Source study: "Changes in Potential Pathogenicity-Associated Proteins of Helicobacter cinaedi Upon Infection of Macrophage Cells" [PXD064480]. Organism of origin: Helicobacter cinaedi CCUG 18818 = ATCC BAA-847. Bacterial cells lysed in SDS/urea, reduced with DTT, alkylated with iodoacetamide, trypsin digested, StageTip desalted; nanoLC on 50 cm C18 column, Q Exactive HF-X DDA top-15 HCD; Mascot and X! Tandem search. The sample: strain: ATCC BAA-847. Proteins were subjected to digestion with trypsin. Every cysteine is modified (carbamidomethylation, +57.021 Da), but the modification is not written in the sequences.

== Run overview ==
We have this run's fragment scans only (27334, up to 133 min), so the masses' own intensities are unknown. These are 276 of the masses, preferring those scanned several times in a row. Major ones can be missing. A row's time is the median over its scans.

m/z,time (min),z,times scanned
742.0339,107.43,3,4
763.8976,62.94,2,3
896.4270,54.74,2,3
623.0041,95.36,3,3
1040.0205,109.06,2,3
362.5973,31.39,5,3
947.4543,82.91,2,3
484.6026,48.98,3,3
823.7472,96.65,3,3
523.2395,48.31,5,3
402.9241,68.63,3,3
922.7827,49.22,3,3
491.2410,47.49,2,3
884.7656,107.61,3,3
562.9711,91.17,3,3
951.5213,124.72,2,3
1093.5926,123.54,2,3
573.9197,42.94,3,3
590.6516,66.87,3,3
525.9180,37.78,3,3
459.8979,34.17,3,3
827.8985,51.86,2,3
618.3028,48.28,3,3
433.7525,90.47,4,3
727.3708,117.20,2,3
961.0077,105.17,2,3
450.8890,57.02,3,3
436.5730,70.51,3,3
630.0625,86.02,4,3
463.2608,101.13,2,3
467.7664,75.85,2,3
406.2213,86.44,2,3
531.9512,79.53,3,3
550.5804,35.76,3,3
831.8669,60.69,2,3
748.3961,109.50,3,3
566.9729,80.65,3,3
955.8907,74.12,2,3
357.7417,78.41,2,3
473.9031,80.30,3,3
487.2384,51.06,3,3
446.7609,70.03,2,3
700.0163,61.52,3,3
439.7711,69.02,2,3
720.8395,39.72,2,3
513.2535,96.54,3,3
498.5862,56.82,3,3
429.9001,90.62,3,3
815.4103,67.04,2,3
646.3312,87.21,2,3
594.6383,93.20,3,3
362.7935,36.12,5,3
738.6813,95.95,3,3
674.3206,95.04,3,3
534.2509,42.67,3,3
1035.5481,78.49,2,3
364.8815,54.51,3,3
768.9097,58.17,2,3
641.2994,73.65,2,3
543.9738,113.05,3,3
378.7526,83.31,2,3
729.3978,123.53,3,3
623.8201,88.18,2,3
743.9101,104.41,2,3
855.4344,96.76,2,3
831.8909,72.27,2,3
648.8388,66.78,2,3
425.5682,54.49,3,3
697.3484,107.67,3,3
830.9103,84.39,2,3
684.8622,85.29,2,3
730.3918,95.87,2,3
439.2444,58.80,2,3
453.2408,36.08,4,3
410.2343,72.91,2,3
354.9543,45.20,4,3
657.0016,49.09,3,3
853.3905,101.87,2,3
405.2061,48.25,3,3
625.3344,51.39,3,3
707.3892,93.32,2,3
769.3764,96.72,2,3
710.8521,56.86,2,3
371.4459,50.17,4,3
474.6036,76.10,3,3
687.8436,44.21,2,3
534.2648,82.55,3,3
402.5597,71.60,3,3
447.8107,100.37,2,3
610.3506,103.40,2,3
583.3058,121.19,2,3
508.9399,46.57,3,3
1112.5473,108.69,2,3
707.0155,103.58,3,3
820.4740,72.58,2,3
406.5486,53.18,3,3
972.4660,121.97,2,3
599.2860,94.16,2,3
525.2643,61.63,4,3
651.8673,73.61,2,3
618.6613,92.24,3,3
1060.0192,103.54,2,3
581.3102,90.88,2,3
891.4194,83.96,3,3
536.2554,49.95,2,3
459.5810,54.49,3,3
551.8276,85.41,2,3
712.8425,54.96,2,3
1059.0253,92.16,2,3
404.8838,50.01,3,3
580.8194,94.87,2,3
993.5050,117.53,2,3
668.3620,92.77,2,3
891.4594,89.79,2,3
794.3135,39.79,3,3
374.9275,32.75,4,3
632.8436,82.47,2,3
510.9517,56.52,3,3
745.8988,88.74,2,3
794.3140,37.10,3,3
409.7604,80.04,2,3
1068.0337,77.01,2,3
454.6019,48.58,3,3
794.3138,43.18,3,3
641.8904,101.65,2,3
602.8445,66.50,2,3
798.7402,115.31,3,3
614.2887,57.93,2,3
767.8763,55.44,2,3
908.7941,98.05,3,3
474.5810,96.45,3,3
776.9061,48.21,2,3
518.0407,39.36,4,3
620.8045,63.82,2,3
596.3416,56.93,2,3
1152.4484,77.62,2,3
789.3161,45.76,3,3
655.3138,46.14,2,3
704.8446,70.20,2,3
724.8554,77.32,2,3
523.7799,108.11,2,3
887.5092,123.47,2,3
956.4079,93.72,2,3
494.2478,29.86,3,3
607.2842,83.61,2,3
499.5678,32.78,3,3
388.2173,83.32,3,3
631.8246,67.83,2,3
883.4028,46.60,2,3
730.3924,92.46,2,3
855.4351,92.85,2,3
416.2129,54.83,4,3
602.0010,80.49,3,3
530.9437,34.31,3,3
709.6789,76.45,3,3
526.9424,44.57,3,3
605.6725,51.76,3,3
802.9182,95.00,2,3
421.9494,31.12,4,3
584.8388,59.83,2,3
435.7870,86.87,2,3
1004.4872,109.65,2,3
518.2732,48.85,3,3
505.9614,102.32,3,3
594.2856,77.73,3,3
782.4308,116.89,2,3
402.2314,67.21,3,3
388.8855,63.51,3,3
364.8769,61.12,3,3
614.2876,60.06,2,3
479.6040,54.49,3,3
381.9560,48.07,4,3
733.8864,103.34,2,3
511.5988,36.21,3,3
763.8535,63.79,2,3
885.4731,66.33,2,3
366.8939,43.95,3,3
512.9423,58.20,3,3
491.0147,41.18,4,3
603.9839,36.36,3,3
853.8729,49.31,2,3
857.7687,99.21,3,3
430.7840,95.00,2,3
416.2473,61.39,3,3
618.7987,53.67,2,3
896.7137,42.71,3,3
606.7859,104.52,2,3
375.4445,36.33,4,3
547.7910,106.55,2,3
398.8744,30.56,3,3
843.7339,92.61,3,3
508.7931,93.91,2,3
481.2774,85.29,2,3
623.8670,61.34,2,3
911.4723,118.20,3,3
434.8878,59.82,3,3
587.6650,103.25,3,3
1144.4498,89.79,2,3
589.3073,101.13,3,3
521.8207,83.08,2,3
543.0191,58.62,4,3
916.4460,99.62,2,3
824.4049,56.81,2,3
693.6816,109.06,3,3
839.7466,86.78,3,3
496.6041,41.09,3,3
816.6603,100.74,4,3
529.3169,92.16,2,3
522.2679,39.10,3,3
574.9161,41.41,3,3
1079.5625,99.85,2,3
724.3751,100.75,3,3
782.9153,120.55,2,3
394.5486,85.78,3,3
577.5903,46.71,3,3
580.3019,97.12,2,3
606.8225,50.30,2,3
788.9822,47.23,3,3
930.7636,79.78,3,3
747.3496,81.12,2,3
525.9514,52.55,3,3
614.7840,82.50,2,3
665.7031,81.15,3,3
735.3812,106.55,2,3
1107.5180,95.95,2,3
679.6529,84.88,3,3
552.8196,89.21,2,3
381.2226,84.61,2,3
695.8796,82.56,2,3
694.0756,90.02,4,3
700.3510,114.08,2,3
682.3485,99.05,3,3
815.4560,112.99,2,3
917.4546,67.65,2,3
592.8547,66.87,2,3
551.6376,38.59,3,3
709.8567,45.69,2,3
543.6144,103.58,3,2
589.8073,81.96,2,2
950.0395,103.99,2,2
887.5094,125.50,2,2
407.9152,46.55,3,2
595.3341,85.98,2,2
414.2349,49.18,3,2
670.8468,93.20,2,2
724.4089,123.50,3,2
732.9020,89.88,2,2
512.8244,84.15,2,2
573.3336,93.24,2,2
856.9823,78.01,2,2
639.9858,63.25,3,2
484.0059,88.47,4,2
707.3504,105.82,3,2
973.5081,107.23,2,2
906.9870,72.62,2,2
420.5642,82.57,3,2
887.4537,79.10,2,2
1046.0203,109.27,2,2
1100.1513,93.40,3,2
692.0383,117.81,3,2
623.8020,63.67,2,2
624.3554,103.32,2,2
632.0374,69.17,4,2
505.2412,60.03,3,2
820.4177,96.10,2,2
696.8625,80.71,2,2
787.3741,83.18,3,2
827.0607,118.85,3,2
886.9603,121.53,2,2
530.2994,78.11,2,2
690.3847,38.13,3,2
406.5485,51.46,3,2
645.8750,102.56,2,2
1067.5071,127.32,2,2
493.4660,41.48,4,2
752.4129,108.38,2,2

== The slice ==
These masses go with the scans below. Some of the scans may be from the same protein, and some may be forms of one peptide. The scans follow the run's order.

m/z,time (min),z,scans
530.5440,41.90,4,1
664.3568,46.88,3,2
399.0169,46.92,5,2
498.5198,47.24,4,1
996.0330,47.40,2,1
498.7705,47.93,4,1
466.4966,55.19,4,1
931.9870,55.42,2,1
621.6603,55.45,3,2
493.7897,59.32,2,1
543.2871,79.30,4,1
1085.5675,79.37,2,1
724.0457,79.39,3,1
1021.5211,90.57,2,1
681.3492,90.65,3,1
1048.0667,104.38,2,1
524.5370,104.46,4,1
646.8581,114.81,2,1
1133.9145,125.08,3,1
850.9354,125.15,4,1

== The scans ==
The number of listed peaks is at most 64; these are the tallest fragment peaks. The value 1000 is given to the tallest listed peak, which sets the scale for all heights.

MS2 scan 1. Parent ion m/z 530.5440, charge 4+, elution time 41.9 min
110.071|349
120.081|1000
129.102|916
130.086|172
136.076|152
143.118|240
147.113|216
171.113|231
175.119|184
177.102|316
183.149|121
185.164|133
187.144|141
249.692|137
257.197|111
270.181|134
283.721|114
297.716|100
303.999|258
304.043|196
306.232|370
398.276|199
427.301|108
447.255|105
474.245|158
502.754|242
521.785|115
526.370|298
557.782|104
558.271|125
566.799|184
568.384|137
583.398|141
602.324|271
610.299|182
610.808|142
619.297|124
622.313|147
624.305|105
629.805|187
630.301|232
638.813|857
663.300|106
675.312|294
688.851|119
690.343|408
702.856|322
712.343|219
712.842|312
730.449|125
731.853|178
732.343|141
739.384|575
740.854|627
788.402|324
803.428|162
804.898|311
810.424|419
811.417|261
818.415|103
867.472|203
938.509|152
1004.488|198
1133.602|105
Ions assigned: [(175.119, "y1"), (602.324, "y5"), (739.384, "y6"), (810.424, "y7"), (474.245, "y8^2"), (1004.488, "y9"), (502.754, "y9^2"), (610.299, "y11^2"), (638.813, "y12^2"), (712.343, "y13^2"), (740.854, "y14^2"), (257.197, "b2"), (129.102, "b2^2"), (427.301, "b4"), (526.370, "b5"), (557.782, "y10-H2O^2"), (558.271, "y10-NH3^2"), (629.805, "y12-H2O^2"), (630.301, "y12-NH3^2"), (731.853, "y14-H2O^2"), (732.343, "y14-NH3^2"), (788.402, "y15-H2O^2"), (143.118, "internal-VA-CO"), (171.113, "internal-VA"), (270.181, "internal-VAV"), (398.276, "internal-KVAV"), (110.071, "imm(H)"), (120.081, "imm(F)"), (712.842, "y13^2 13C")]
Assignment: KKVAVIGFGSQGHAHAENLR
Est. probability: 0.99
Protein: Ketol-acid reductoisomerase (NADP(+)) (ilvC, A0AAI8MPY0)

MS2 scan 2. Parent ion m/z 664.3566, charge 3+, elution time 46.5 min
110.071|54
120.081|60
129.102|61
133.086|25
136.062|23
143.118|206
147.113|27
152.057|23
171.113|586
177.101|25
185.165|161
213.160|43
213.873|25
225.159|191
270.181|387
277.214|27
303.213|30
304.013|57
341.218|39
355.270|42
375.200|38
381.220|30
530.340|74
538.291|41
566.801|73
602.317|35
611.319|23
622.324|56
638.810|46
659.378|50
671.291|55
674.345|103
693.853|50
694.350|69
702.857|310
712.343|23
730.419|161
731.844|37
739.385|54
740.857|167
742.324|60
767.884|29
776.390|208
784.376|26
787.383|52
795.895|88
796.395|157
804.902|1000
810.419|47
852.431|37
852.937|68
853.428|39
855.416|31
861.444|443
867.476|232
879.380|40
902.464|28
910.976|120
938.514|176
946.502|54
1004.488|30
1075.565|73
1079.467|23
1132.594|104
Ions assigned: nothing assigned
Assignment: no reliable match

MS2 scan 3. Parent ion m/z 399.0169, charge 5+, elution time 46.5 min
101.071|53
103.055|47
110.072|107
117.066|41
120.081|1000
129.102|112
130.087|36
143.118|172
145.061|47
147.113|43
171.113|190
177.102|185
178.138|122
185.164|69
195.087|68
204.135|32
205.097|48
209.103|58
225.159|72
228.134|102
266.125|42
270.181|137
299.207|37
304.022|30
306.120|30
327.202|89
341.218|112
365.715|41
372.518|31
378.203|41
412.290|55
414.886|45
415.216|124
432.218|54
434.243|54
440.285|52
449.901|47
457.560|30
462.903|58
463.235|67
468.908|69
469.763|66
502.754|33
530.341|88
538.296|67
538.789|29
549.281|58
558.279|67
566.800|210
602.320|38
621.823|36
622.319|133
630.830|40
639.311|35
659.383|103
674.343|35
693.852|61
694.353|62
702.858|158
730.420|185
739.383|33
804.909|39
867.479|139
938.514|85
Ions assigned: nothing assigned
Assignment: unidentified

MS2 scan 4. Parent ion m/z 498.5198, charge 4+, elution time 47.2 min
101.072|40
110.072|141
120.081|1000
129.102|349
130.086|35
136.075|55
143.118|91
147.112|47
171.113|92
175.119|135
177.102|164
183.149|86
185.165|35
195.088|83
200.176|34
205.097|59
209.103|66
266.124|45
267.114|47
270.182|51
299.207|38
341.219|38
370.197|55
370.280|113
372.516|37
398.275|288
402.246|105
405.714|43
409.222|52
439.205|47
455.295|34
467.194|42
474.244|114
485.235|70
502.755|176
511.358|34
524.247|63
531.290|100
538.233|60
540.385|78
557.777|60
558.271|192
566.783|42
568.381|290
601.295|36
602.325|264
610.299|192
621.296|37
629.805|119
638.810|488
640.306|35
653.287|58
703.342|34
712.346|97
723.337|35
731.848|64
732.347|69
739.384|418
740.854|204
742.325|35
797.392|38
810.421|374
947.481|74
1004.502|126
Compared with scan 1, this peptide measures about 128.10 Da lighter. Recurring here: scan 1's y7, y8^2, y9, y9^2, y11^2, y12^2, y13^2 and y14^2. Shifted by that mass: that scan's b4 to 299.207 (b3 here), b5 to 398.275 (b4 here).
Ions assigned: [(175.119, "y1"), (402.246, "y3"), (531.290, "y4"), (602.325, "y5"), (739.384, "y6"), (370.197, "y6^2"), (810.421, "y7"), (405.714, "y7^2"), (947.481, "y8"), (474.244, "y8^2"), (1004.502, "y9"), (502.755, "y9^2"), (566.783, "y10^2"), (610.299, "y11^2"), (638.810, "y12^2"), (712.346, "y13^2"), (740.854, "y14^2"), (797.392, "y15^2"), (299.207, "b3"), (398.275, "b4"), (511.358, "b5"), (568.381, "b6"), (557.777, "y10-H2O^2"), (558.271, "y10-NH3^2"), (601.295, "y11-H2O^2"), (629.805, "y12-H2O^2"), (703.342, "y13-H2O^2"), (731.848, "y14-H2O^2"), (732.347, "y14-NH3^2"), (200.176, "a2"), (370.280, "a4"), (540.385, "a6"), (143.118, "internal-VA-CO"), (171.113, "internal-VA"), (177.102, "internal-GF-CO"), (195.088, "internal-GH"), (205.097, "internal-GF"), (209.103, "internal-HA"), (266.124, "internal-GHA"), (270.182, "internal-VAV"), (341.219, "internal-AVIG"), (101.072, "imm(Q)"), (110.072, "imm(H)"), (120.081, "imm(F)")]
Assignment: KVAVIGFGSQGHAHAENLR
Est. probability: 0.99
Protein: Ketol-acid reductoisomerase (NADP(+)) (ilvC, A0AAI8MPY0)

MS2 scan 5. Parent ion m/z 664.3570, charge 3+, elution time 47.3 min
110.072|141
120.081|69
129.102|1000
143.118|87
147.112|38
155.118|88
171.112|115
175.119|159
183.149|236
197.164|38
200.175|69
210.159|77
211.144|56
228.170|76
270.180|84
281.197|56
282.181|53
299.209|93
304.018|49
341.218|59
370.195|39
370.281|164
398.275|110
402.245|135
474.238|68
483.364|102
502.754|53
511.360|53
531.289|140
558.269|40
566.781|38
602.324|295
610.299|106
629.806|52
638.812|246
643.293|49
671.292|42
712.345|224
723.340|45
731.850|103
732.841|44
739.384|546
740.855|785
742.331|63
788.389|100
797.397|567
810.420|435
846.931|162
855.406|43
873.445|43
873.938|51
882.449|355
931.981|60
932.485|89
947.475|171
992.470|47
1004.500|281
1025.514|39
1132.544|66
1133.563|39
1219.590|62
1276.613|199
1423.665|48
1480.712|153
The same neutral mass as scan 4, in a different charge state and at about the same time. The peaks in common include that scan's y9, y9^2, y10^2, y11^2, y12^2, y13^2, y14^2 and y15^2.
Ions assigned: [(175.119, "y1"), (402.245, "y3"), (531.289, "y4"), (602.324, "y5"), (739.384, "y6"), (370.195, "y6^2"), (810.420, "y7"), (947.475, "y8"), (474.238, "y8^2"), (1004.500, "y9"), (502.754, "y9^2"), (566.781, "y10^2"), (1219.590, "y11"), (610.299, "y11^2"), (1276.613, "y12"), (638.812, "y12^2"), (712.345, "y13^2"), (1480.712, "y14"), (740.855, "y14^2"), (797.397, "y15^2"), (846.931, "y16^2"), (882.449, "y17^2"), (931.981, "y18^2"), (228.170, "b2"), (299.209, "b3"), (398.275, "b4"), (511.360, "b5"), (558.269, "y10-NH3^2"), (629.806, "y12-H2O^2"), (731.850, "y14-H2O^2"), (788.389, "y15-H2O^2"), (873.445, "y17-H2O^2"), (873.938, "y17-NH3^2"), (210.159, "b2-H2O"), (211.144, "b2-NH3"), (281.197, "b3-H2O"), (282.181, "b3-NH3"), (200.175, "a2"), (370.281, "a4"), (483.364, "a5"), (143.118, "internal-VA-CO"), (171.112, "internal-VA"), (270.180, "internal-VAV"), (341.218, "internal-AVIG"), (110.072, "imm(H)"), (120.081, "imm(F)"), (932.485, "y18^2 13C")]
Assignment: KVAVIGFGSQGHAHAENLR
Est. probability: 0.99
Protein: Ketol-acid reductoisomerase (NADP(+)) (ilvC, A0AAI8MPY0)

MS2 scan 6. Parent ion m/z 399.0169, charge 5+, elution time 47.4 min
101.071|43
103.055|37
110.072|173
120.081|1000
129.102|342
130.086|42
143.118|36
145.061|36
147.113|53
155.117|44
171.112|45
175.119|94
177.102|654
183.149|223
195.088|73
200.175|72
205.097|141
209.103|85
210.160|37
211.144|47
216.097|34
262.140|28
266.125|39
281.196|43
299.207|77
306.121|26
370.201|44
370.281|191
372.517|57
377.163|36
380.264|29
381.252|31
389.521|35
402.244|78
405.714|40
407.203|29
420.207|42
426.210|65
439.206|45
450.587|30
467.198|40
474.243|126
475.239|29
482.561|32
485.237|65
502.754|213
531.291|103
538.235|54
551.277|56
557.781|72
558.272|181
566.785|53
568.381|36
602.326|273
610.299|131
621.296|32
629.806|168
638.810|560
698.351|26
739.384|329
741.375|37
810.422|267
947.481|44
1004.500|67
Same neutral mass as scan 5, at another charge and at about the same time. Shared peaks include scan 5's y7, y8, y8^2, y9, y9^2, y10^2, y11^2 and y12^2.
Ions assigned: [(175.119, "y1"), (402.244, "y3"), (531.291, "y4"), (602.326, "y5"), (739.384, "y6"), (810.422, "y7"), (405.714, "y7^2"), (947.481, "y8"), (474.243, "y8^2"), (1004.500, "y9"), (502.754, "y9^2"), (566.785, "y10^2"), (610.299, "y11^2"), (407.203, "y11^3"), (638.810, "y12^2"), (426.210, "y12^3"), (299.207, "b3"), (568.381, "b6"), (557.781, "y10-H2O^2"), (558.272, "y10-NH3^2"), (629.806, "y12-H2O^2"), (210.160, "b2-H2O"), (211.144, "b2-NH3"), (281.196, "b3-H2O"), (380.264, "b4-H2O"), (381.252, "b4-NH3"), (200.175, "a2"), (143.118, "internal-VA-CO"), (145.061, "internal-GS"), (171.112, "internal-VA"), (177.102, "internal-GF-CO"), (195.088, "internal-GH"), (205.097, "internal-GF"), (209.103, "internal-HA"), (216.097, "internal-SQ"), (266.125, "internal-GHA"), (101.071, "imm(Q)"), (110.072, "imm(H)"), (120.081, "imm(F)")]
Assignment: KVAVIGFGSQGHAHAENLR
Est. probability: 0.99
Protein: Ketol-acid reductoisomerase (NADP(+)) (ilvC, A0AAI8MPY0)

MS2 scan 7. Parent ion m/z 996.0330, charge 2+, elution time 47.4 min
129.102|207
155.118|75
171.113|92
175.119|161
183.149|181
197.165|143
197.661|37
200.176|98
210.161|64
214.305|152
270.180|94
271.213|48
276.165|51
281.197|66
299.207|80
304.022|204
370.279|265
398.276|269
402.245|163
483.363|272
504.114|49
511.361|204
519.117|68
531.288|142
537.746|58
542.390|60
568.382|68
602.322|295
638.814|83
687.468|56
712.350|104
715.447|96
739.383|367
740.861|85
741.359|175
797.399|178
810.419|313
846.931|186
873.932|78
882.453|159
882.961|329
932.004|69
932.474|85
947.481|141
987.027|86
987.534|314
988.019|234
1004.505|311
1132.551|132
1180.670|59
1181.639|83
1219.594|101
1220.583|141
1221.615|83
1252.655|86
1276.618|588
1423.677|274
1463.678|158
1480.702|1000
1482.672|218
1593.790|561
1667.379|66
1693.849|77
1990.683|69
Same neutral mass as scan 4, in a different charge state and at about the same time. Recurring here: that scan's y6, y7, y8, y9, y12^2, y13^2, y14^2 and y15^2.
Ions assigned: [(175.119, "y1"), (402.245, "y3"), (531.288, "y4"), (602.322, "y5"), (739.383, "y6"), (810.419, "y7"), (947.481, "y8"), (1004.505, "y9"), (1132.551, "y10"), (1219.594, "y11"), (1276.618, "y12"), (638.814, "y12^2"), (1423.677, "y13"), (712.350, "y13^2"), (1480.702, "y14"), (740.861, "y14^2"), (1593.790, "y15"), (797.399, "y15^2"), (846.931, "y16^2"), (882.453, "y17^2"), (299.207, "b3"), (398.276, "b4"), (511.361, "b5"), (568.382, "b6"), (715.447, "b7"), (1181.639, "b12"), (1463.678, "y14-NH3"), (873.932, "y17-NH3^2"), (210.161, "b2-H2O"), (281.197, "b3-H2O"), (200.176, "a2"), (271.213, "a3"), (370.279, "a4"), (483.363, "a5"), (987.027, "p-H2O^2"), (987.534, "p-NH3^2"), (171.113, "internal-VA"), (270.180, "internal-VAV"), (882.961, "y17^2 13C")]
Assignment: KVAVIGFGSQGHAHAENLR
Est. probability: 0.99
Protein: Ketol-acid reductoisomerase (NADP(+)) (ilvC, A0AAI8MPY0)

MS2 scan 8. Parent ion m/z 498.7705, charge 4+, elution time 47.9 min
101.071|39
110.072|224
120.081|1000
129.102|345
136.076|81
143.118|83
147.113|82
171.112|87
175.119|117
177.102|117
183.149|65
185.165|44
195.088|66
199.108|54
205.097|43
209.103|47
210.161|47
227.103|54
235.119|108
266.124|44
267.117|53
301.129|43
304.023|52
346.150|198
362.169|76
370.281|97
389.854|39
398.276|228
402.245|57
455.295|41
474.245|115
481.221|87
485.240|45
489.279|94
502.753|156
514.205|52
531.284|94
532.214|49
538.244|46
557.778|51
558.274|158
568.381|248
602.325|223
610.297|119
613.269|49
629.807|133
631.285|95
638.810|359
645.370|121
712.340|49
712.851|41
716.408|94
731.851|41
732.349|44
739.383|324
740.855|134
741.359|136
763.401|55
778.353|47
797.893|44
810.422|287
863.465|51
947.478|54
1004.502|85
Ions assigned: [(175.119, "y1"), (402.245, "y3"), (531.284, "y4"), (602.325, "y5"), (739.383, "y6"), (810.422, "y7"), (947.478, "y8"), (474.245, "y8^2"), (1004.502, "y9"), (502.753, "y9^2"), (610.297, "y11^2"), (638.810, "y12^2"), (712.340, "y13^2"), (740.855, "y14^2"), (398.276, "b4"), (568.381, "b6"), (557.778, "y10-H2O^2"), (558.274, "y10-NH3^2"), (629.807, "y12-H2O^2"), (731.851, "y14-H2O^2"), (210.161, "b2-H2O"), (370.281, "a4"), (143.118, "internal-VA-CO"), (171.112, "internal-VA"), (177.102, "internal-GF-CO"), (195.088, "internal-GH"), (205.097, "internal-GF"), (209.103, "internal-HA"), (266.124, "internal-GHA"), (101.071, "imm(Q)"), (110.072, "imm(H)"), (120.081, "imm(F)"), (732.349, "y14-H2O^2 13C"), (741.359, "y14^2 13C")]
Assignment: KVAVIGFGSQGHAHAENLR as its M+1 isotope
Est. probability: 0.99
Protein: Ketol-acid reductoisomerase (NADP(+)) (ilvC, A0AAI8MPY0)

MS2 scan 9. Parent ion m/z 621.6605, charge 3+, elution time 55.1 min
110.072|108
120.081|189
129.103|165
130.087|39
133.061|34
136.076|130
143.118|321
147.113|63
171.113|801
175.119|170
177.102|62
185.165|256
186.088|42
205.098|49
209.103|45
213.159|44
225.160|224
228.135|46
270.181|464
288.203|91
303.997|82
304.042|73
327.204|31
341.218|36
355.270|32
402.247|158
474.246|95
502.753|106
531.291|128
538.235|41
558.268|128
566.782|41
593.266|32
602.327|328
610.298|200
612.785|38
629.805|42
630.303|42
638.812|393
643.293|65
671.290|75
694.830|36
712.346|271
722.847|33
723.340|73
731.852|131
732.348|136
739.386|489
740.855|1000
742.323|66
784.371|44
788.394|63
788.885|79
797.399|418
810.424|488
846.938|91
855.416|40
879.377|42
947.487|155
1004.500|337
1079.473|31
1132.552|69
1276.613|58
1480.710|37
Against scan 6, this peptide measures about 128.09 Da lighter. Recurring here: scan 6's y7, y8, y8^2, y9, y9^2, y10^2, y11^2 and y12^2. Shifted by that mass: scan 6's b3 to 171.113 (b2 here).
Ions assigned: [(175.119, "y1"), (288.203, "y2"), (402.247, "y3"), (531.291, "y4"), (602.327, "y5"), (739.386, "y6"), (810.424, "y7"), (947.487, "y8"), (474.246, "y8^2"), (1004.500, "y9"), (502.753, "y9^2"), (1132.552, "y10"), (566.782, "y10^2"), (610.298, "y11^2"), (1276.613, "y12"), (638.812, "y12^2"), (712.346, "y13^2"), (1480.710, "y14"), (740.855, "y14^2"), (797.399, "y15^2"), (846.938, "y16^2"), (171.113, "b2"), (270.181, "b3"), (788.394, "b16^2"), (558.268, "y10-NH3^2"), (629.805, "y12-H2O^2"), (630.303, "y12-NH3^2"), (731.852, "y14-H2O^2"), (732.348, "y14-NH3^2"), (788.885, "y15-NH3^2"), (722.847, "b15-NH3^2"), (143.118, "a2"), (177.102, "internal-GF-CO"), (185.165, "internal-VI-CO"), (186.088, "internal-QG"), (205.098, "internal-GF"), (209.103, "internal-HA"), (213.159, "internal-VI"), (228.135, "internal-NL"), (341.218, "internal-AVIG"), (110.072, "imm(H)"), (120.081, "imm(F)")]
Assignment: VAVIGFGSQGHAHAENLR
Est. probability: 0.99
Protein: Ketol-acid reductoisomerase (NADP(+)) (ilvC, A0AAI8MPY0)

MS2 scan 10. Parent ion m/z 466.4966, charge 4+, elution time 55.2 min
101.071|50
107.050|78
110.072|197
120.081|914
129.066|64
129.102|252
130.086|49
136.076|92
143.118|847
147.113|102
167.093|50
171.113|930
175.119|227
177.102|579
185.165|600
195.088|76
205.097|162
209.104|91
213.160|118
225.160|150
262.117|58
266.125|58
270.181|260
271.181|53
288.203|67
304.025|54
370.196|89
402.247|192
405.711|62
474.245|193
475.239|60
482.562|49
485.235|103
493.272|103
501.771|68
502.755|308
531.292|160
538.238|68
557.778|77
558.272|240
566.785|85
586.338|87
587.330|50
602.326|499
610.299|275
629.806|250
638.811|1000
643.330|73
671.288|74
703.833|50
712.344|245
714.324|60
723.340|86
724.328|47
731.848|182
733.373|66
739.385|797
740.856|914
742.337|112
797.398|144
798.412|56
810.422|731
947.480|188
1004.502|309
The same neutral mass as scan 9, at another charge and at about the same time. Recurring here: scan 9's y9, y9^2, y10^2, y11^2, y12^2, y13^2, y14^2 and y15^2.
Ions assigned: [(175.119, "y1"), (288.203, "y2"), (402.247, "y3"), (531.292, "y4"), (602.326, "y5"), (739.385, "y6"), (370.196, "y6^2"), (810.422, "y7"), (405.711, "y7^2"), (947.480, "y8"), (474.245, "y8^2"), (1004.502, "y9"), (502.755, "y9^2"), (566.785, "y10^2"), (610.299, "y11^2"), (638.811, "y12^2"), (712.344, "y13^2"), (740.856, "y14^2"), (797.398, "y15^2"), (171.113, "b2"), (270.181, "b3"), (557.778, "y10-H2O^2"), (558.272, "y10-NH3^2"), (629.806, "y12-H2O^2"), (703.833, "y13-NH3^2"), (731.848, "y14-H2O^2"), (143.118, "a2"), (167.093, "internal-GH-CO"), (177.102, "internal-GF-CO"), (185.165, "internal-VI-CO"), (195.088, "internal-GH"), (205.097, "internal-GF"), (209.104, "internal-HA"), (213.160, "internal-VI"), (262.117, "internal-GFG"), (266.125, "internal-GHA"), (101.071, "imm(Q)"), (110.072, "imm(H)"), (120.081, "imm(F)")]
Assignment: VAVIGFGSQGHAHAENLR
Est. probability: 0.99
Protein: Ketol-acid reductoisomerase (NADP(+)) (ilvC, A0AAI8MPY0)

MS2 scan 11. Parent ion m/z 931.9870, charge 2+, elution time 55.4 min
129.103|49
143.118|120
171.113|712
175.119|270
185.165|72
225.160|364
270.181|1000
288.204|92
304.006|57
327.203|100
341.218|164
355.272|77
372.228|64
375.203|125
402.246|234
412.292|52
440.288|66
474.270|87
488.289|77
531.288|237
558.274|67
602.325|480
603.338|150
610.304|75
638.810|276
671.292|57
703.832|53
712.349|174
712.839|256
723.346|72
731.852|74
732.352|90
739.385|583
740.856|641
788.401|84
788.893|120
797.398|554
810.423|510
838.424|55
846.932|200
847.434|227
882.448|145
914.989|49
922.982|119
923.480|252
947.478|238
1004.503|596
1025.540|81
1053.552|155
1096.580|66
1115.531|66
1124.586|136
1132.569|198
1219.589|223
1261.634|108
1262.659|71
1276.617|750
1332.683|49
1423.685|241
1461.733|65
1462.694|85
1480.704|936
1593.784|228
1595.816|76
The same neutral mass as scan 9, in a different charge state and at about the same time. Shared peaks include that scan's y11^2, y12, y12^2, y13^2, y14, y14^2, y15^2 and y16^2.
Ions assigned: [(175.119, "y1"), (288.204, "y2"), (402.246, "y3"), (531.288, "y4"), (602.325, "y5"), (739.385, "y6"), (810.423, "y7"), (947.478, "y8"), (1004.503, "y9"), (1132.569, "y10"), (1219.589, "y11"), (610.304, "y11^2"), (1276.617, "y12"), (638.810, "y12^2"), (1423.685, "y13"), (712.349, "y13^2"), (1480.704, "y14"), (740.856, "y14^2"), (1593.784, "y15"), (797.398, "y15^2"), (846.932, "y16^2"), (882.448, "y17^2"), (171.113, "b2"), (270.181, "b3"), (440.288, "b5"), (1053.552, "b11"), (1124.586, "b12"), (1261.634, "b13"), (1332.683, "b14"), (1461.733, "b15"), (1115.531, "y10-NH3"), (558.274, "y10-NH3^2"), (703.832, "y13-NH3^2"), (1462.694, "y14-H2O"), (731.852, "y14-H2O^2"), (838.424, "y16-NH3^2"), (143.118, "a2"), (412.292, "a5"), (922.982, "p-H2O^2"), (923.480, "p-NH3^2"), (341.218, "internal-AVIG"), (375.203, "internal-IGFG"), (732.352, "y14-H2O^2 13C"), (847.434, "y16^2 13C")]
Assignment: VAVIGFGSQGHAHAENLR
Est. probability: 0.99
Protein: Ketol-acid reductoisomerase (NADP(+)) (ilvC, A0AAI8MPY0)

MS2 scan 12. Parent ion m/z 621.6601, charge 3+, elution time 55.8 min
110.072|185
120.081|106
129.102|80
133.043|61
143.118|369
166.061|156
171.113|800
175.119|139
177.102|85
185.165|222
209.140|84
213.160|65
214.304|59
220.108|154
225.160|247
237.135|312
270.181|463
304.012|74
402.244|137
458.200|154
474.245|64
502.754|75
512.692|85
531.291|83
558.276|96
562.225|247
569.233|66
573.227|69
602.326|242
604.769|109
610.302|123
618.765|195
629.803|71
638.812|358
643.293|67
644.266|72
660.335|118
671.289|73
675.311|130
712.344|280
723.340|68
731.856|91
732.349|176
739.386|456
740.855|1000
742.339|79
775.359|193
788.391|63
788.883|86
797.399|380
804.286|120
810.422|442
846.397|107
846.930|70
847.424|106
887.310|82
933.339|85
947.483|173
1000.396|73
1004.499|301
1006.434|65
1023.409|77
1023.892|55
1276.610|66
The same neutral mass as scan 11, in a different charge state and at about the same time. Recurring here: scan 11's y9, y11^2, y12, y12^2, y13^2, y14^2, y15^2 and y16^2.
Ions assigned: [(175.119, "y1"), (402.244, "y3"), (531.291, "y4"), (602.326, "y5"), (739.386, "y6"), (810.422, "y7"), (947.483, "y8"), (474.245, "y8^2"), (1004.499, "y9"), (502.754, "y9^2"), (610.302, "y11^2"), (1276.610, "y12"), (638.812, "y12^2"), (712.344, "y13^2"), (740.855, "y14^2"), (797.399, "y15^2"), (846.930, "y16^2"), (171.113, "b2"), (270.181, "b3"), (788.391, "b16^2"), (558.276, "y10-NH3^2"), (629.803, "y12-H2O^2"), (731.856, "y14-H2O^2"), (732.349, "y14-NH3^2"), (788.883, "y15-NH3^2"), (143.118, "a2"), (185.165, "internal-VI-CO"), (213.160, "internal-VI"), (110.072, "imm(H)"), (120.081, "imm(F)")]
Assignment: VAVIGFGSQGHAHAENLR
Est. probability: 0.99
Protein: Ketol-acid reductoisomerase (NADP(+)) (ilvC, A0AAI8MPY0)

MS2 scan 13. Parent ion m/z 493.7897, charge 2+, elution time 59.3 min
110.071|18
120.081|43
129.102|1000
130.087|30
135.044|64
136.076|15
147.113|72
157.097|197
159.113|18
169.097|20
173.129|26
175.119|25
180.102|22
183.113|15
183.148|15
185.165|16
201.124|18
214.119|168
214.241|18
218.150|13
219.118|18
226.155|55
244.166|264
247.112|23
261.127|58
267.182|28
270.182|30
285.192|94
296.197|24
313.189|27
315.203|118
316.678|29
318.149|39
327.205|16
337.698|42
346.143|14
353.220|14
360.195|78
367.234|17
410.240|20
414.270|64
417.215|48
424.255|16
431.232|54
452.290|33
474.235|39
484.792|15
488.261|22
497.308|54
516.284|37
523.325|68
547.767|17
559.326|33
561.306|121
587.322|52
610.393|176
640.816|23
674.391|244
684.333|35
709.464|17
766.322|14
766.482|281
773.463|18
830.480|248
Ions assigned: [(147.113, "y1"), (244.166, "y2"), (315.203, "y3"), (414.270, "y4"), (561.306, "y5"), (674.391, "y6"), (337.698, "y6^2"), (773.463, "y7"), (830.480, "y8"), (157.097, "b2"), (214.119, "b3"), (313.189, "b4"), (130.087, "y1-NH3"), (226.155, "y2-H2O"), (497.308, "y5-CH4SO"), (610.393, "y6-CH4SO"), (709.464, "y7-CH4SO"), (766.482, "y8-CH4SO"), (129.102, "a2"), (285.192, "a4"), (169.097, "internal-AP"), (219.118, "internal-M(+15.99)V-CO"), (247.112, "internal-M(+15.99)V"), (261.127, "internal-IM(+15.99)"), (270.182, "internal-GVI"), (318.149, "internal-M(+15.99)VA"), (360.195, "internal-VIM(+15.99)"), (417.215, "internal-GVIM(+15.99)"), (431.232, "internal-IM(+15.99)VA")]
Assignment: GVGVIM(+15.99)VAPK
Est. probability: 0.99
Protein: Ketol-acid reductoisomerase (NADP(+)) (ilvC, A0AAI8MPY0)

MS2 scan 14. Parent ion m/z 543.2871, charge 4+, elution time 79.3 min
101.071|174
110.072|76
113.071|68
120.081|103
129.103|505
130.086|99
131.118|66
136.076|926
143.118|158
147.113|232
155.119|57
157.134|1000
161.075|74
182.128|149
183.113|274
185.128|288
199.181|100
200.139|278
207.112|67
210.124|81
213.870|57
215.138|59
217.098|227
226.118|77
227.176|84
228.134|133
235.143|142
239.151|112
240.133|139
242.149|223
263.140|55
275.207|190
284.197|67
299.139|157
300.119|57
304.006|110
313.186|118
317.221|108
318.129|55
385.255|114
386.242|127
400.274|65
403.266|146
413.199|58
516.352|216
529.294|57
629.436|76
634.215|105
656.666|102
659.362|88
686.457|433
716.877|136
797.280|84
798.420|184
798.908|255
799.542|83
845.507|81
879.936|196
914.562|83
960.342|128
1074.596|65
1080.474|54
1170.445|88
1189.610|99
Ions assigned: [(147.113, "y1"), (275.207, "y2"), (403.266, "y3"), (516.352, "y4"), (629.436, "y5"), (686.457, "y6"), (799.542, "y7"), (400.274, "y7^2"), (914.562, "y8"), (1074.596, "y9"), (1189.610, "y10"), (659.362, "y11^2"), (716.877, "y12^2"), (879.936, "y14^2"), (185.128, "b2"), (313.186, "b3"), (129.103, "y1-H2O"), (130.086, "y1-NH3"), (385.255, "y3-H2O"), (386.242, "y3-NH3"), (529.294, "y9-NH3^2"), (157.134, "a2"), (199.181, "internal-LI-CO"), (200.139, "internal-QV-CO"), (227.176, "internal-LI"), (228.134, "internal-QV"), (235.143, "internal-VY-CO"), (242.149, "internal-LQ"), (263.140, "internal-VY"), (284.197, "internal-LGL"), (101.071, "imm(Q)"), (136.076, "imm(Y)")]
Assignment: ALQVYYDKDCDLGLIQKK
Est. probability: 0.99
Protein: Ketol-acid reductoisomerase (NADP(+)) (ilvC, A0AAI8MPY0)

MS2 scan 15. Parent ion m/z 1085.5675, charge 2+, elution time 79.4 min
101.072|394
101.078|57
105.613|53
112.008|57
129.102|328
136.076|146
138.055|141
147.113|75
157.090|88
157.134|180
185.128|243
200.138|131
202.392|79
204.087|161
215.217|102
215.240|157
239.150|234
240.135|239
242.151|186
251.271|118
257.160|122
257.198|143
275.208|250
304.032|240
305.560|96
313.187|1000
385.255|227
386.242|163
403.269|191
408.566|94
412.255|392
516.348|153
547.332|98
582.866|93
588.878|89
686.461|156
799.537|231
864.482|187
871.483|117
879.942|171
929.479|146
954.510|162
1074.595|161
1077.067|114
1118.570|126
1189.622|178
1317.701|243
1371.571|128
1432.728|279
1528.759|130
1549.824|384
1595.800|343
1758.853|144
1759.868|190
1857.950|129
The same neutral mass as scan 14, at another charge and at about the same time. The peaks in common include that scan's y2, y3, y4, y6, y7, y9, y10 and y14^2.
Ions assigned: [(147.113, "y1"), (275.208, "y2"), (403.269, "y3"), (516.348, "y4"), (686.461, "y6"), (799.537, "y7"), (1074.595, "y9"), (1189.622, "y10"), (1317.701, "y11"), (1432.728, "y12"), (1595.800, "y13"), (1758.853, "y14"), (879.942, "y14^2"), (1857.950, "y15"), (929.479, "y15^2"), (185.128, "b2"), (313.187, "b3"), (412.255, "b4"), (1371.571, "b11"), (129.102, "y1-H2O"), (257.198, "y2-H2O"), (385.255, "y3-H2O"), (386.242, "y3-NH3"), (157.134, "a2"), (1077.067, "p-NH3^2"), (242.151, "internal-LQ"), (257.160, "internal-QK"), (101.072, "imm(Q)"), (136.076, "imm(Y)"), (1759.868, "y14 13C")]
Assignment: ALQVYYDKDCDLGLIQKK
Est. probability: 0.99
Protein: Ketol-acid reductoisomerase (NADP(+)) (ilvC, A0AAI8MPY0)

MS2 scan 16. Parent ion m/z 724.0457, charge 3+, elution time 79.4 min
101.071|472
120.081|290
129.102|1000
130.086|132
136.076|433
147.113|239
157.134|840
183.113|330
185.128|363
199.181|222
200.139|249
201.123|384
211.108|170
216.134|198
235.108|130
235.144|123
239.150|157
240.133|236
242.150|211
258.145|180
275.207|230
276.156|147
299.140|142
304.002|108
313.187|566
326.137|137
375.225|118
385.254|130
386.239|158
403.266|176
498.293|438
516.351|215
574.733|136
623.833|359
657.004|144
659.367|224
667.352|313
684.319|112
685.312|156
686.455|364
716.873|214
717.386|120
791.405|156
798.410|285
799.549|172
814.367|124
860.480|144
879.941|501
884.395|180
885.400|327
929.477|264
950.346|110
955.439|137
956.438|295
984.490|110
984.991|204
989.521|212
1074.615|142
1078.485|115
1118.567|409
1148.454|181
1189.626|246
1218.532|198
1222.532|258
Same neutral mass as scan 14, in a different charge state and at about the same time. Recurring here: scan 14's y3, y4, y6, y7, y10, y11^2, y12^2 and y14^2.
Ions assigned: [(147.113, "y1"), (275.207, "y2"), (403.266, "y3"), (516.351, "y4"), (686.455, "y6"), (799.549, "y7"), (1189.626, "y10"), (659.367, "y11^2"), (716.873, "y12^2"), (798.410, "y13^2"), (879.941, "y14^2"), (929.477, "y15^2"), (185.128, "b2"), (313.187, "b3"), (129.102, "y1-H2O"), (130.086, "y1-NH3"), (385.254, "y3-H2O"), (386.239, "y3-NH3"), (984.490, "y16-H2O^2"), (984.991, "y16-NH3^2"), (157.134, "a2"), (101.071, "imm(Q)"), (136.076, "imm(Y)")]
Assignment: ALQVYYDKDCDLGLIQKK
Est. probability: 0.99
Protein: Ketol-acid reductoisomerase (NADP(+)) (ilvC, A0AAI8MPY0)

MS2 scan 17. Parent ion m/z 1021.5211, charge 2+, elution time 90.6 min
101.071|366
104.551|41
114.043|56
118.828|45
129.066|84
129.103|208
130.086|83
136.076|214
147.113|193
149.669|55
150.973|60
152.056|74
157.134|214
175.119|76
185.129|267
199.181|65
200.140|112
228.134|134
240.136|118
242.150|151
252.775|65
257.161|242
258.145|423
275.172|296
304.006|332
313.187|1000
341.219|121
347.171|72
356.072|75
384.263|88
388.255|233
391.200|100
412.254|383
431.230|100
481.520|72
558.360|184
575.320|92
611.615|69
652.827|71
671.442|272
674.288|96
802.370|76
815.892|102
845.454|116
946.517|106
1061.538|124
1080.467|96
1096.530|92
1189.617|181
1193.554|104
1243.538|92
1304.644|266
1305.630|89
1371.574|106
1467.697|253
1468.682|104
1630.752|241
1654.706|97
Compared with scan 16, this peptide measures about 128.09 Da lighter. Shared peaks include scan 16's b2, b3 and y1. Moved by the same mass, divided by the ion's charge: that scan's y3 to 275.172 (y2 here), y4 to 388.255 (y3 here), y6 to 558.360 (y5 here), y10 to 1061.538 (y9 here), y12^2 to 652.827 (y11^2 here).
Ions assigned: [(147.113, "y1"), (275.172, "y2"), (388.255, "y3"), (558.360, "y5"), (671.442, "y6"), (946.517, "y8"), (1061.538, "y9"), (1189.617, "y10"), (1304.644, "y11"), (652.827, "y11^2"), (1467.697, "y12"), (1630.752, "y13"), (815.892, "y13^2"), (185.129, "b2"), (313.187, "b3"), (412.254, "b4"), (575.320, "b5"), (1096.530, "b9"), (1371.574, "b11"), (129.103, "y1-H2O"), (130.086, "y1-NH3"), (257.161, "y2-H2O"), (258.145, "y2-NH3"), (157.134, "a2"), (384.263, "a4"), (200.140, "internal-QV-CO"), (228.134, "internal-QV"), (242.150, "internal-LQ"), (341.219, "internal-LQV"), (391.200, "internal-QVY"), (101.071, "imm(Q)"), (136.076, "imm(Y)")]
Assignment: ALQVYYDKDCDLGLIQK
Est. probability: 0.99
Protein: Ketol-acid reductoisomerase (NADP(+)) (ilvC, A0AAI8MPY0)

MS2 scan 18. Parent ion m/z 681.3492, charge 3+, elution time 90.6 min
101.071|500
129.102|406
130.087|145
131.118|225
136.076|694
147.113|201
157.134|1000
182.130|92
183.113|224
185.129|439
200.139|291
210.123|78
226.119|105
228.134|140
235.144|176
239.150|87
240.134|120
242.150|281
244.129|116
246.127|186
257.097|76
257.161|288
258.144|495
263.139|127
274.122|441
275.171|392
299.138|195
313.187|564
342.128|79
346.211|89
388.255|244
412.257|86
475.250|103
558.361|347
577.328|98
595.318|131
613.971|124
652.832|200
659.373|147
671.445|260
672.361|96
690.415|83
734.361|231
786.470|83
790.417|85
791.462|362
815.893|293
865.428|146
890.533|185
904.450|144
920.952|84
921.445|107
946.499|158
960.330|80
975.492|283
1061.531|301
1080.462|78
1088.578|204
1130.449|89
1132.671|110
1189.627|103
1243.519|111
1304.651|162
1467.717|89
The same neutral mass as scan 17, in a different charge state and at about the same time. The peaks in common include that scan's y6, y8, y9, y10, y11, y11^2, y12 and y13^2.
Ions assigned: [(147.113, "y1"), (275.171, "y2"), (388.255, "y3"), (558.361, "y5"), (671.445, "y6"), (786.470, "y7"), (946.499, "y8"), (1061.531, "y9"), (1189.627, "y10"), (595.318, "y10^2"), (1304.651, "y11"), (652.832, "y11^2"), (1467.717, "y12"), (734.361, "y12^2"), (815.893, "y13^2"), (865.428, "y14^2"), (185.129, "b2"), (313.187, "b3"), (412.257, "b4"), (129.102, "y1-H2O"), (130.087, "y1-NH3"), (257.161, "y2-H2O"), (258.144, "y2-NH3"), (157.134, "a2"), (200.139, "internal-QV-CO"), (228.134, "internal-QV"), (235.144, "internal-VY-CO"), (242.150, "internal-LQ"), (244.129, "internal-DK"), (263.139, "internal-VY"), (101.071, "imm(Q)"), (136.076, "imm(Y)")]
Assignment: ALQVYYDKDCDLGLIQK
Est. probability: 0.99
Protein: Ketol-acid reductoisomerase (NADP(+)) (ilvC, A0AAI8MPY0)

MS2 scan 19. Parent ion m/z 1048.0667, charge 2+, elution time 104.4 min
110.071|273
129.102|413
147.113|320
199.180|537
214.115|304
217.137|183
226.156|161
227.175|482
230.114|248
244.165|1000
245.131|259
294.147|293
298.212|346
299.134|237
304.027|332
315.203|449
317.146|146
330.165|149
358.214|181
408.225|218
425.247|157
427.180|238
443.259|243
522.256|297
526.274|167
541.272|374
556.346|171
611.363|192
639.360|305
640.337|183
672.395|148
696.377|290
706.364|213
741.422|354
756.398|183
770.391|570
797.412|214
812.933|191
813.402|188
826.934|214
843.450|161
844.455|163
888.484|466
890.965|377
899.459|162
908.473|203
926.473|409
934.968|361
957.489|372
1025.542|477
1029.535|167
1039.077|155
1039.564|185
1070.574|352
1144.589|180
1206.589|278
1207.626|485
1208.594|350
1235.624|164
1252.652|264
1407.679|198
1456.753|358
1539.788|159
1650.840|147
Ions assigned: [(147.113, "y1"), (244.165, "y2"), (315.203, "y3"), (443.259, "y4"), (556.346, "y5"), (741.422, "y7"), (888.484, "y8"), (1025.542, "y9"), (1456.753, "y13"), (797.412, "y14^2"), (1650.840, "y15"), (899.459, "y16^2"), (934.968, "y17^2"), (227.175, "b2"), (298.212, "b3"), (639.360, "b6"), (696.377, "b7"), (843.450, "b8"), (957.489, "b9"), (1070.574, "b10"), (1207.626, "b11"), (706.364, "b13^2"), (1539.788, "b14"), (770.391, "b14^2"), (826.934, "b15^2"), (890.965, "b16^2"), (926.473, "b17^2"), (129.102, "y1-H2O"), (226.156, "y2-H2O"), (425.247, "y4-H2O"), (199.180, "a2"), (611.363, "a6"), (1039.077, "p-H2O^2"), (1039.564, "p-NH3^2"), (110.071, "imm(H)"), (844.455, "b8 13C")]
Assignment: IIAFGHGFNIHFGQIQAPK
Est. probability: 0.99
Protein: Ketol-acid reductoisomerase (NADP(+)) (ilvC, A0AAI8MPY0)

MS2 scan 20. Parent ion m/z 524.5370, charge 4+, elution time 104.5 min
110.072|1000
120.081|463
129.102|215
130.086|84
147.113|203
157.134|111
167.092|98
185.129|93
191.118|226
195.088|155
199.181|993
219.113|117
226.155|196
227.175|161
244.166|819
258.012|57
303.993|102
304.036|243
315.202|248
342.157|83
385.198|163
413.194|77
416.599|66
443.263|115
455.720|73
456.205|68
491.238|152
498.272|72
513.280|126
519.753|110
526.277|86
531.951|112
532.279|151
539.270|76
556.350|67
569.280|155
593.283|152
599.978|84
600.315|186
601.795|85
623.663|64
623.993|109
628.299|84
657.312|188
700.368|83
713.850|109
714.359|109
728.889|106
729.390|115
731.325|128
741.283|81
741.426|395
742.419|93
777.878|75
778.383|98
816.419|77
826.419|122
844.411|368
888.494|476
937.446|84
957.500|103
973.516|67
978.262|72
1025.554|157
The same neutral mass as scan 19, at another charge and at about the same time. Shared peaks include that scan's y1, y2, y3, y4, y5, y7, y8 and y9.
Ions assigned: [(147.113, "y1"), (244.166, "y2"), (315.202, "y3"), (443.263, "y4"), (556.350, "y5"), (741.426, "y7"), (888.494, "y8"), (1025.554, "y9"), (513.280, "y9^2"), (728.889, "y13^2"), (531.951, "y14^3"), (599.978, "y16^3"), (623.663, "y17^3"), (227.175, "b2"), (957.500, "b9"), (129.102, "y1-H2O"), (130.086, "y1-NH3"), (226.155, "y2-H2O"), (199.181, "a2"), (157.134, "internal-IA-CO"), (167.092, "internal-GH-CO"), (185.129, "internal-IA"), (191.118, "internal-AF-CO"), (195.088, "internal-GH"), (219.113, "internal-AF"), (342.157, "internal-FGH"), (413.194, "internal-AFGH"), (110.072, "imm(H)"), (120.081, "imm(F)"), (623.993, "y17^3 13C"), (729.390, "y13^2 13C")]
Assignment: IIAFGHGFNIHFGQIQAPK
Est. probability: 0.99
Protein: Ketol-acid reductoisomerase (NADP(+)) (ilvC, A0AAI8MPY0)

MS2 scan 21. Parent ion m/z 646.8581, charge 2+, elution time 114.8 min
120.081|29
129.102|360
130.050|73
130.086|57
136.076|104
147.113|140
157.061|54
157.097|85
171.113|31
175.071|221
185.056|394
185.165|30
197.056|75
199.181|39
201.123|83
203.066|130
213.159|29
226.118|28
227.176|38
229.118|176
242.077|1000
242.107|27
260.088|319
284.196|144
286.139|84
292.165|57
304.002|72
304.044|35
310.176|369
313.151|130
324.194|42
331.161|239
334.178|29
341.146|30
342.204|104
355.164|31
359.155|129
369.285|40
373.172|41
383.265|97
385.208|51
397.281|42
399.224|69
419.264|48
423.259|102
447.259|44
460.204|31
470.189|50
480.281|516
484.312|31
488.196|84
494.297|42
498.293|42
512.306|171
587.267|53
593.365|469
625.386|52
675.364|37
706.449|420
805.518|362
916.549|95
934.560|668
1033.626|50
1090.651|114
Ions assigned: [(147.113, "y1"), (310.176, "y2"), (423.259, "y3"), (480.281, "y4"), (593.365, "y5"), (706.449, "y6"), (805.518, "y7"), (934.560, "y8"), (1033.626, "y9"), (1090.651, "y10"), (203.066, "b2"), (260.088, "b3"), (359.155, "b4"), (488.196, "b5"), (587.267, "b6"), (129.102, "y1-H2O"), (130.086, "y1-NH3"), (292.165, "y2-H2O"), (916.549, "y8-H2O"), (185.056, "b2-H2O"), (242.077, "b3-H2O"), (341.146, "b4-H2O"), (470.189, "b5-H2O"), (175.071, "a2"), (331.161, "a4"), (460.204, "a5"), (157.097, "internal-GV"), (171.113, "internal-IG"), (185.165, "internal-VI-CO"), (199.181, "internal-II-CO"), (201.123, "internal-VE-CO"), (213.159, "internal-VI"), (227.176, "internal-II"), (229.118, "internal-VE"), (284.196, "internal-IIG"), (286.139, "internal-GVE"), (324.194, "internal-EVI-H2O"), (334.178, "internal-GLY"), (342.204, "internal-EVI"), (373.172, "internal-SGVE"), (383.265, "internal-VIIG"), (385.208, "internal-GVEV"), (397.281, "internal-IIGL"), (447.259, "internal-IGLY"), (136.076, "imm(Y)")]
Assignment: DSGVEVIIGLYK
Est. probability: 0.99
Protein: Ketol-acid reductoisomerase (NADP(+)) (ilvC, A0AAI8MPY0)

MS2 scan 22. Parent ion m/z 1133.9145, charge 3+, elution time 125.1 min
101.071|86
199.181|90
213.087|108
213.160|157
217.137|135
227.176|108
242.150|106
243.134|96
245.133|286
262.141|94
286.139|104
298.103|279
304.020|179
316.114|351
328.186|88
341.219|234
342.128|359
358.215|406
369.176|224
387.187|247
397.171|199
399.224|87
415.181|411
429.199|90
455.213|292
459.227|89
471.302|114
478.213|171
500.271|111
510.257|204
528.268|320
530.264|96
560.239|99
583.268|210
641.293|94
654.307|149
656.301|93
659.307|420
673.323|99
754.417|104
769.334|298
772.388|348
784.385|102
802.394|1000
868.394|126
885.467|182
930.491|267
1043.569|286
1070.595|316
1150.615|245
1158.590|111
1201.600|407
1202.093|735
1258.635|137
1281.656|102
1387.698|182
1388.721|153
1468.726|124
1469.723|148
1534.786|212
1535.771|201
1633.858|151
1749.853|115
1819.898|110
Ions assigned: [(262.141, "y2"), (478.213, "y4"), (802.394, "y7"), (930.491, "y8"), (1043.569, "y9"), (1158.590, "y10"), (1387.698, "y12"), (1534.786, "y13"), (1633.858, "y14"), (1819.898, "y16"), (1201.600, "y21^2"), (316.114, "b3"), (415.181, "b4"), (528.268, "b5"), (659.307, "b6"), (772.388, "b7"), (885.467, "b8"), (784.385, "y7-H2O"), (298.103, "b3-H2O"), (397.171, "b4-H2O"), (510.257, "b5-H2O"), (641.293, "b6-H2O"), (1749.853, "b16-NH3"), (387.187, "a4"), (500.271, "a5"), (199.181, "internal-IL-CO"), (213.087, "internal-PD"), (213.160, "internal-VI"), (217.137, "internal-IM-CO"), (227.176, "internal-IL"), (242.150, "internal-LQ"), (243.134, "internal-EL"), (245.133, "internal-IM"), (286.139, "internal-ADV"), (328.186, "internal-DVI"), (342.128, "internal-PDE"), (358.215, "internal-IMI"), (399.224, "internal-ADVI"), (455.213, "internal-IPDE"), (459.227, "internal-DVIM"), (471.302, "internal-IMIL"), (583.268, "internal-PDELQ"), (654.307, "internal-PDELQA"), (101.071, "imm(Q)"), (1202.093, "y21^2 13C")]
Assignment: EADVIMILIPDELQADVFTQDIKPNLSEDK
Est. probability: 0.99
Protein: Ketol-acid reductoisomerase (NADP(+)) (ilvC, A0AAI8MPY0)

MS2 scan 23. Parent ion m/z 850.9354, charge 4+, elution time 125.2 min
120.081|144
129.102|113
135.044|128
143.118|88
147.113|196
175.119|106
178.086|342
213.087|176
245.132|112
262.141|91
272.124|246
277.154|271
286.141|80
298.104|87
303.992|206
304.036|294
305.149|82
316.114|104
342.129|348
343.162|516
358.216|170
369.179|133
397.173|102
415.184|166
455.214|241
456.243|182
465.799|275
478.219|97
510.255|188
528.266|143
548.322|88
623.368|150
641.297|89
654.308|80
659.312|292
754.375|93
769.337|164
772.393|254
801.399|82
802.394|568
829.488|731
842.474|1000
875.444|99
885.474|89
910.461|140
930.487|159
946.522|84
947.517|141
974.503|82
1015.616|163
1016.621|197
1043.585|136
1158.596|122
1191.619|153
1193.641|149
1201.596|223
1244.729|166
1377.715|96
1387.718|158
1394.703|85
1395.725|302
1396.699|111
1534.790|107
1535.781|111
Ions assigned: [(147.113, "y1"), (262.141, "y2"), (478.219, "y4"), (802.394, "y7"), (930.487, "y8"), (1043.585, "y9"), (1158.596, "y10"), (1387.718, "y12"), (1534.790, "y13"), (910.461, "y16^2"), (974.503, "y17^2"), (1201.596, "y21^2"), (801.399, "y21^3"), (316.114, "b3"), (415.184, "b4"), (528.266, "b5"), (659.312, "b6"), (772.393, "b7"), (885.474, "b8"), (129.102, "y1-H2O"), (298.104, "b3-H2O"), (397.173, "b4-H2O"), (510.255, "b5-H2O"), (641.297, "b6-H2O"), (754.375, "b7-H2O"), (1396.699, "b25-NH3^2"), (286.141, "internal-ADV"), (342.129, "internal-PDE"), (358.216, "internal-IMI"), (455.214, "internal-IPDE"), (654.308, "internal-PDELQA"), (120.081, "imm(F)"), (1535.781, "y13 13C")]
Assignment: EADVIMILIPDELQADVFTQDIKPNLSEDK as its M+1 isotope
Est. probability: 0.99
Protein: Ketol-acid reductoisomerase (NADP(+)) (ilvC, A0AAI8MPY0)

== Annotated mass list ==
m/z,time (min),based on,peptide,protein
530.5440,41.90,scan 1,KKVAVIGFGSQGHAHAENLR,ilvC
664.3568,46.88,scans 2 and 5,KVAVIGFGSQGHAHAENLR,ilvC
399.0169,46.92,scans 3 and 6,KVAVIGFGSQGHAHAENLR,ilvC
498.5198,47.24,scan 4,KVAVIGFGSQGHAHAENLR,ilvC
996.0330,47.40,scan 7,KVAVIGFGSQGHAHAENLR,ilvC
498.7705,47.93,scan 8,KVAVIGFGSQGHAHAENLR as its M+1 isotope,ilvC
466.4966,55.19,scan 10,VAVIGFGSQGHAHAENLR,ilvC
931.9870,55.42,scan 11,VAVIGFGSQGHAHAENLR,ilvC
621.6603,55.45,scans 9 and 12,VAVIGFGSQGHAHAENLR,ilvC
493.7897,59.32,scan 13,GVGVIM(+15.99)VAPK,ilvC
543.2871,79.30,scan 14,ALQVYYDKDCDLGLIQKK,ilvC
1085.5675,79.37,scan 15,ALQVYYDKDCDLGLIQKK,ilvC
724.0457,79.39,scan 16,ALQVYYDKDCDLGLIQKK,ilvC
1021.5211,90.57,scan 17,ALQVYYDKDCDLGLIQK,ilvC
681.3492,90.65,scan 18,ALQVYYDKDCDLGLIQK,ilvC
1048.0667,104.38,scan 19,IIAFGHGFNIHFGQIQAPK,ilvC
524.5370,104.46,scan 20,IIAFGHGFNIHFGQIQAPK,ilvC
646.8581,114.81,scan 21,DSGVEVIIGLYK,ilvC
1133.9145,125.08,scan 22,EADVIMILIPDELQADVFTQDIKPNLSEDK,ilvC
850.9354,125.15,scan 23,EADVIMILIPDELQADVFTQDIKPNLSEDK as its M+1 isotope,ilvC

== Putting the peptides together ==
- Scans 1, 4, 5, 6, 7, 8, 9, 10, 11, 12, 13, 14, 15, 16, 17, 18, 19, 20, 21, 22 and 23: 9 peptides of Ketol-acid reductoisomerase (NADP(+)) (ilvC, A0AAI8MPY0). These scans cover residues 2-50 and 74-132 of its 341 residues.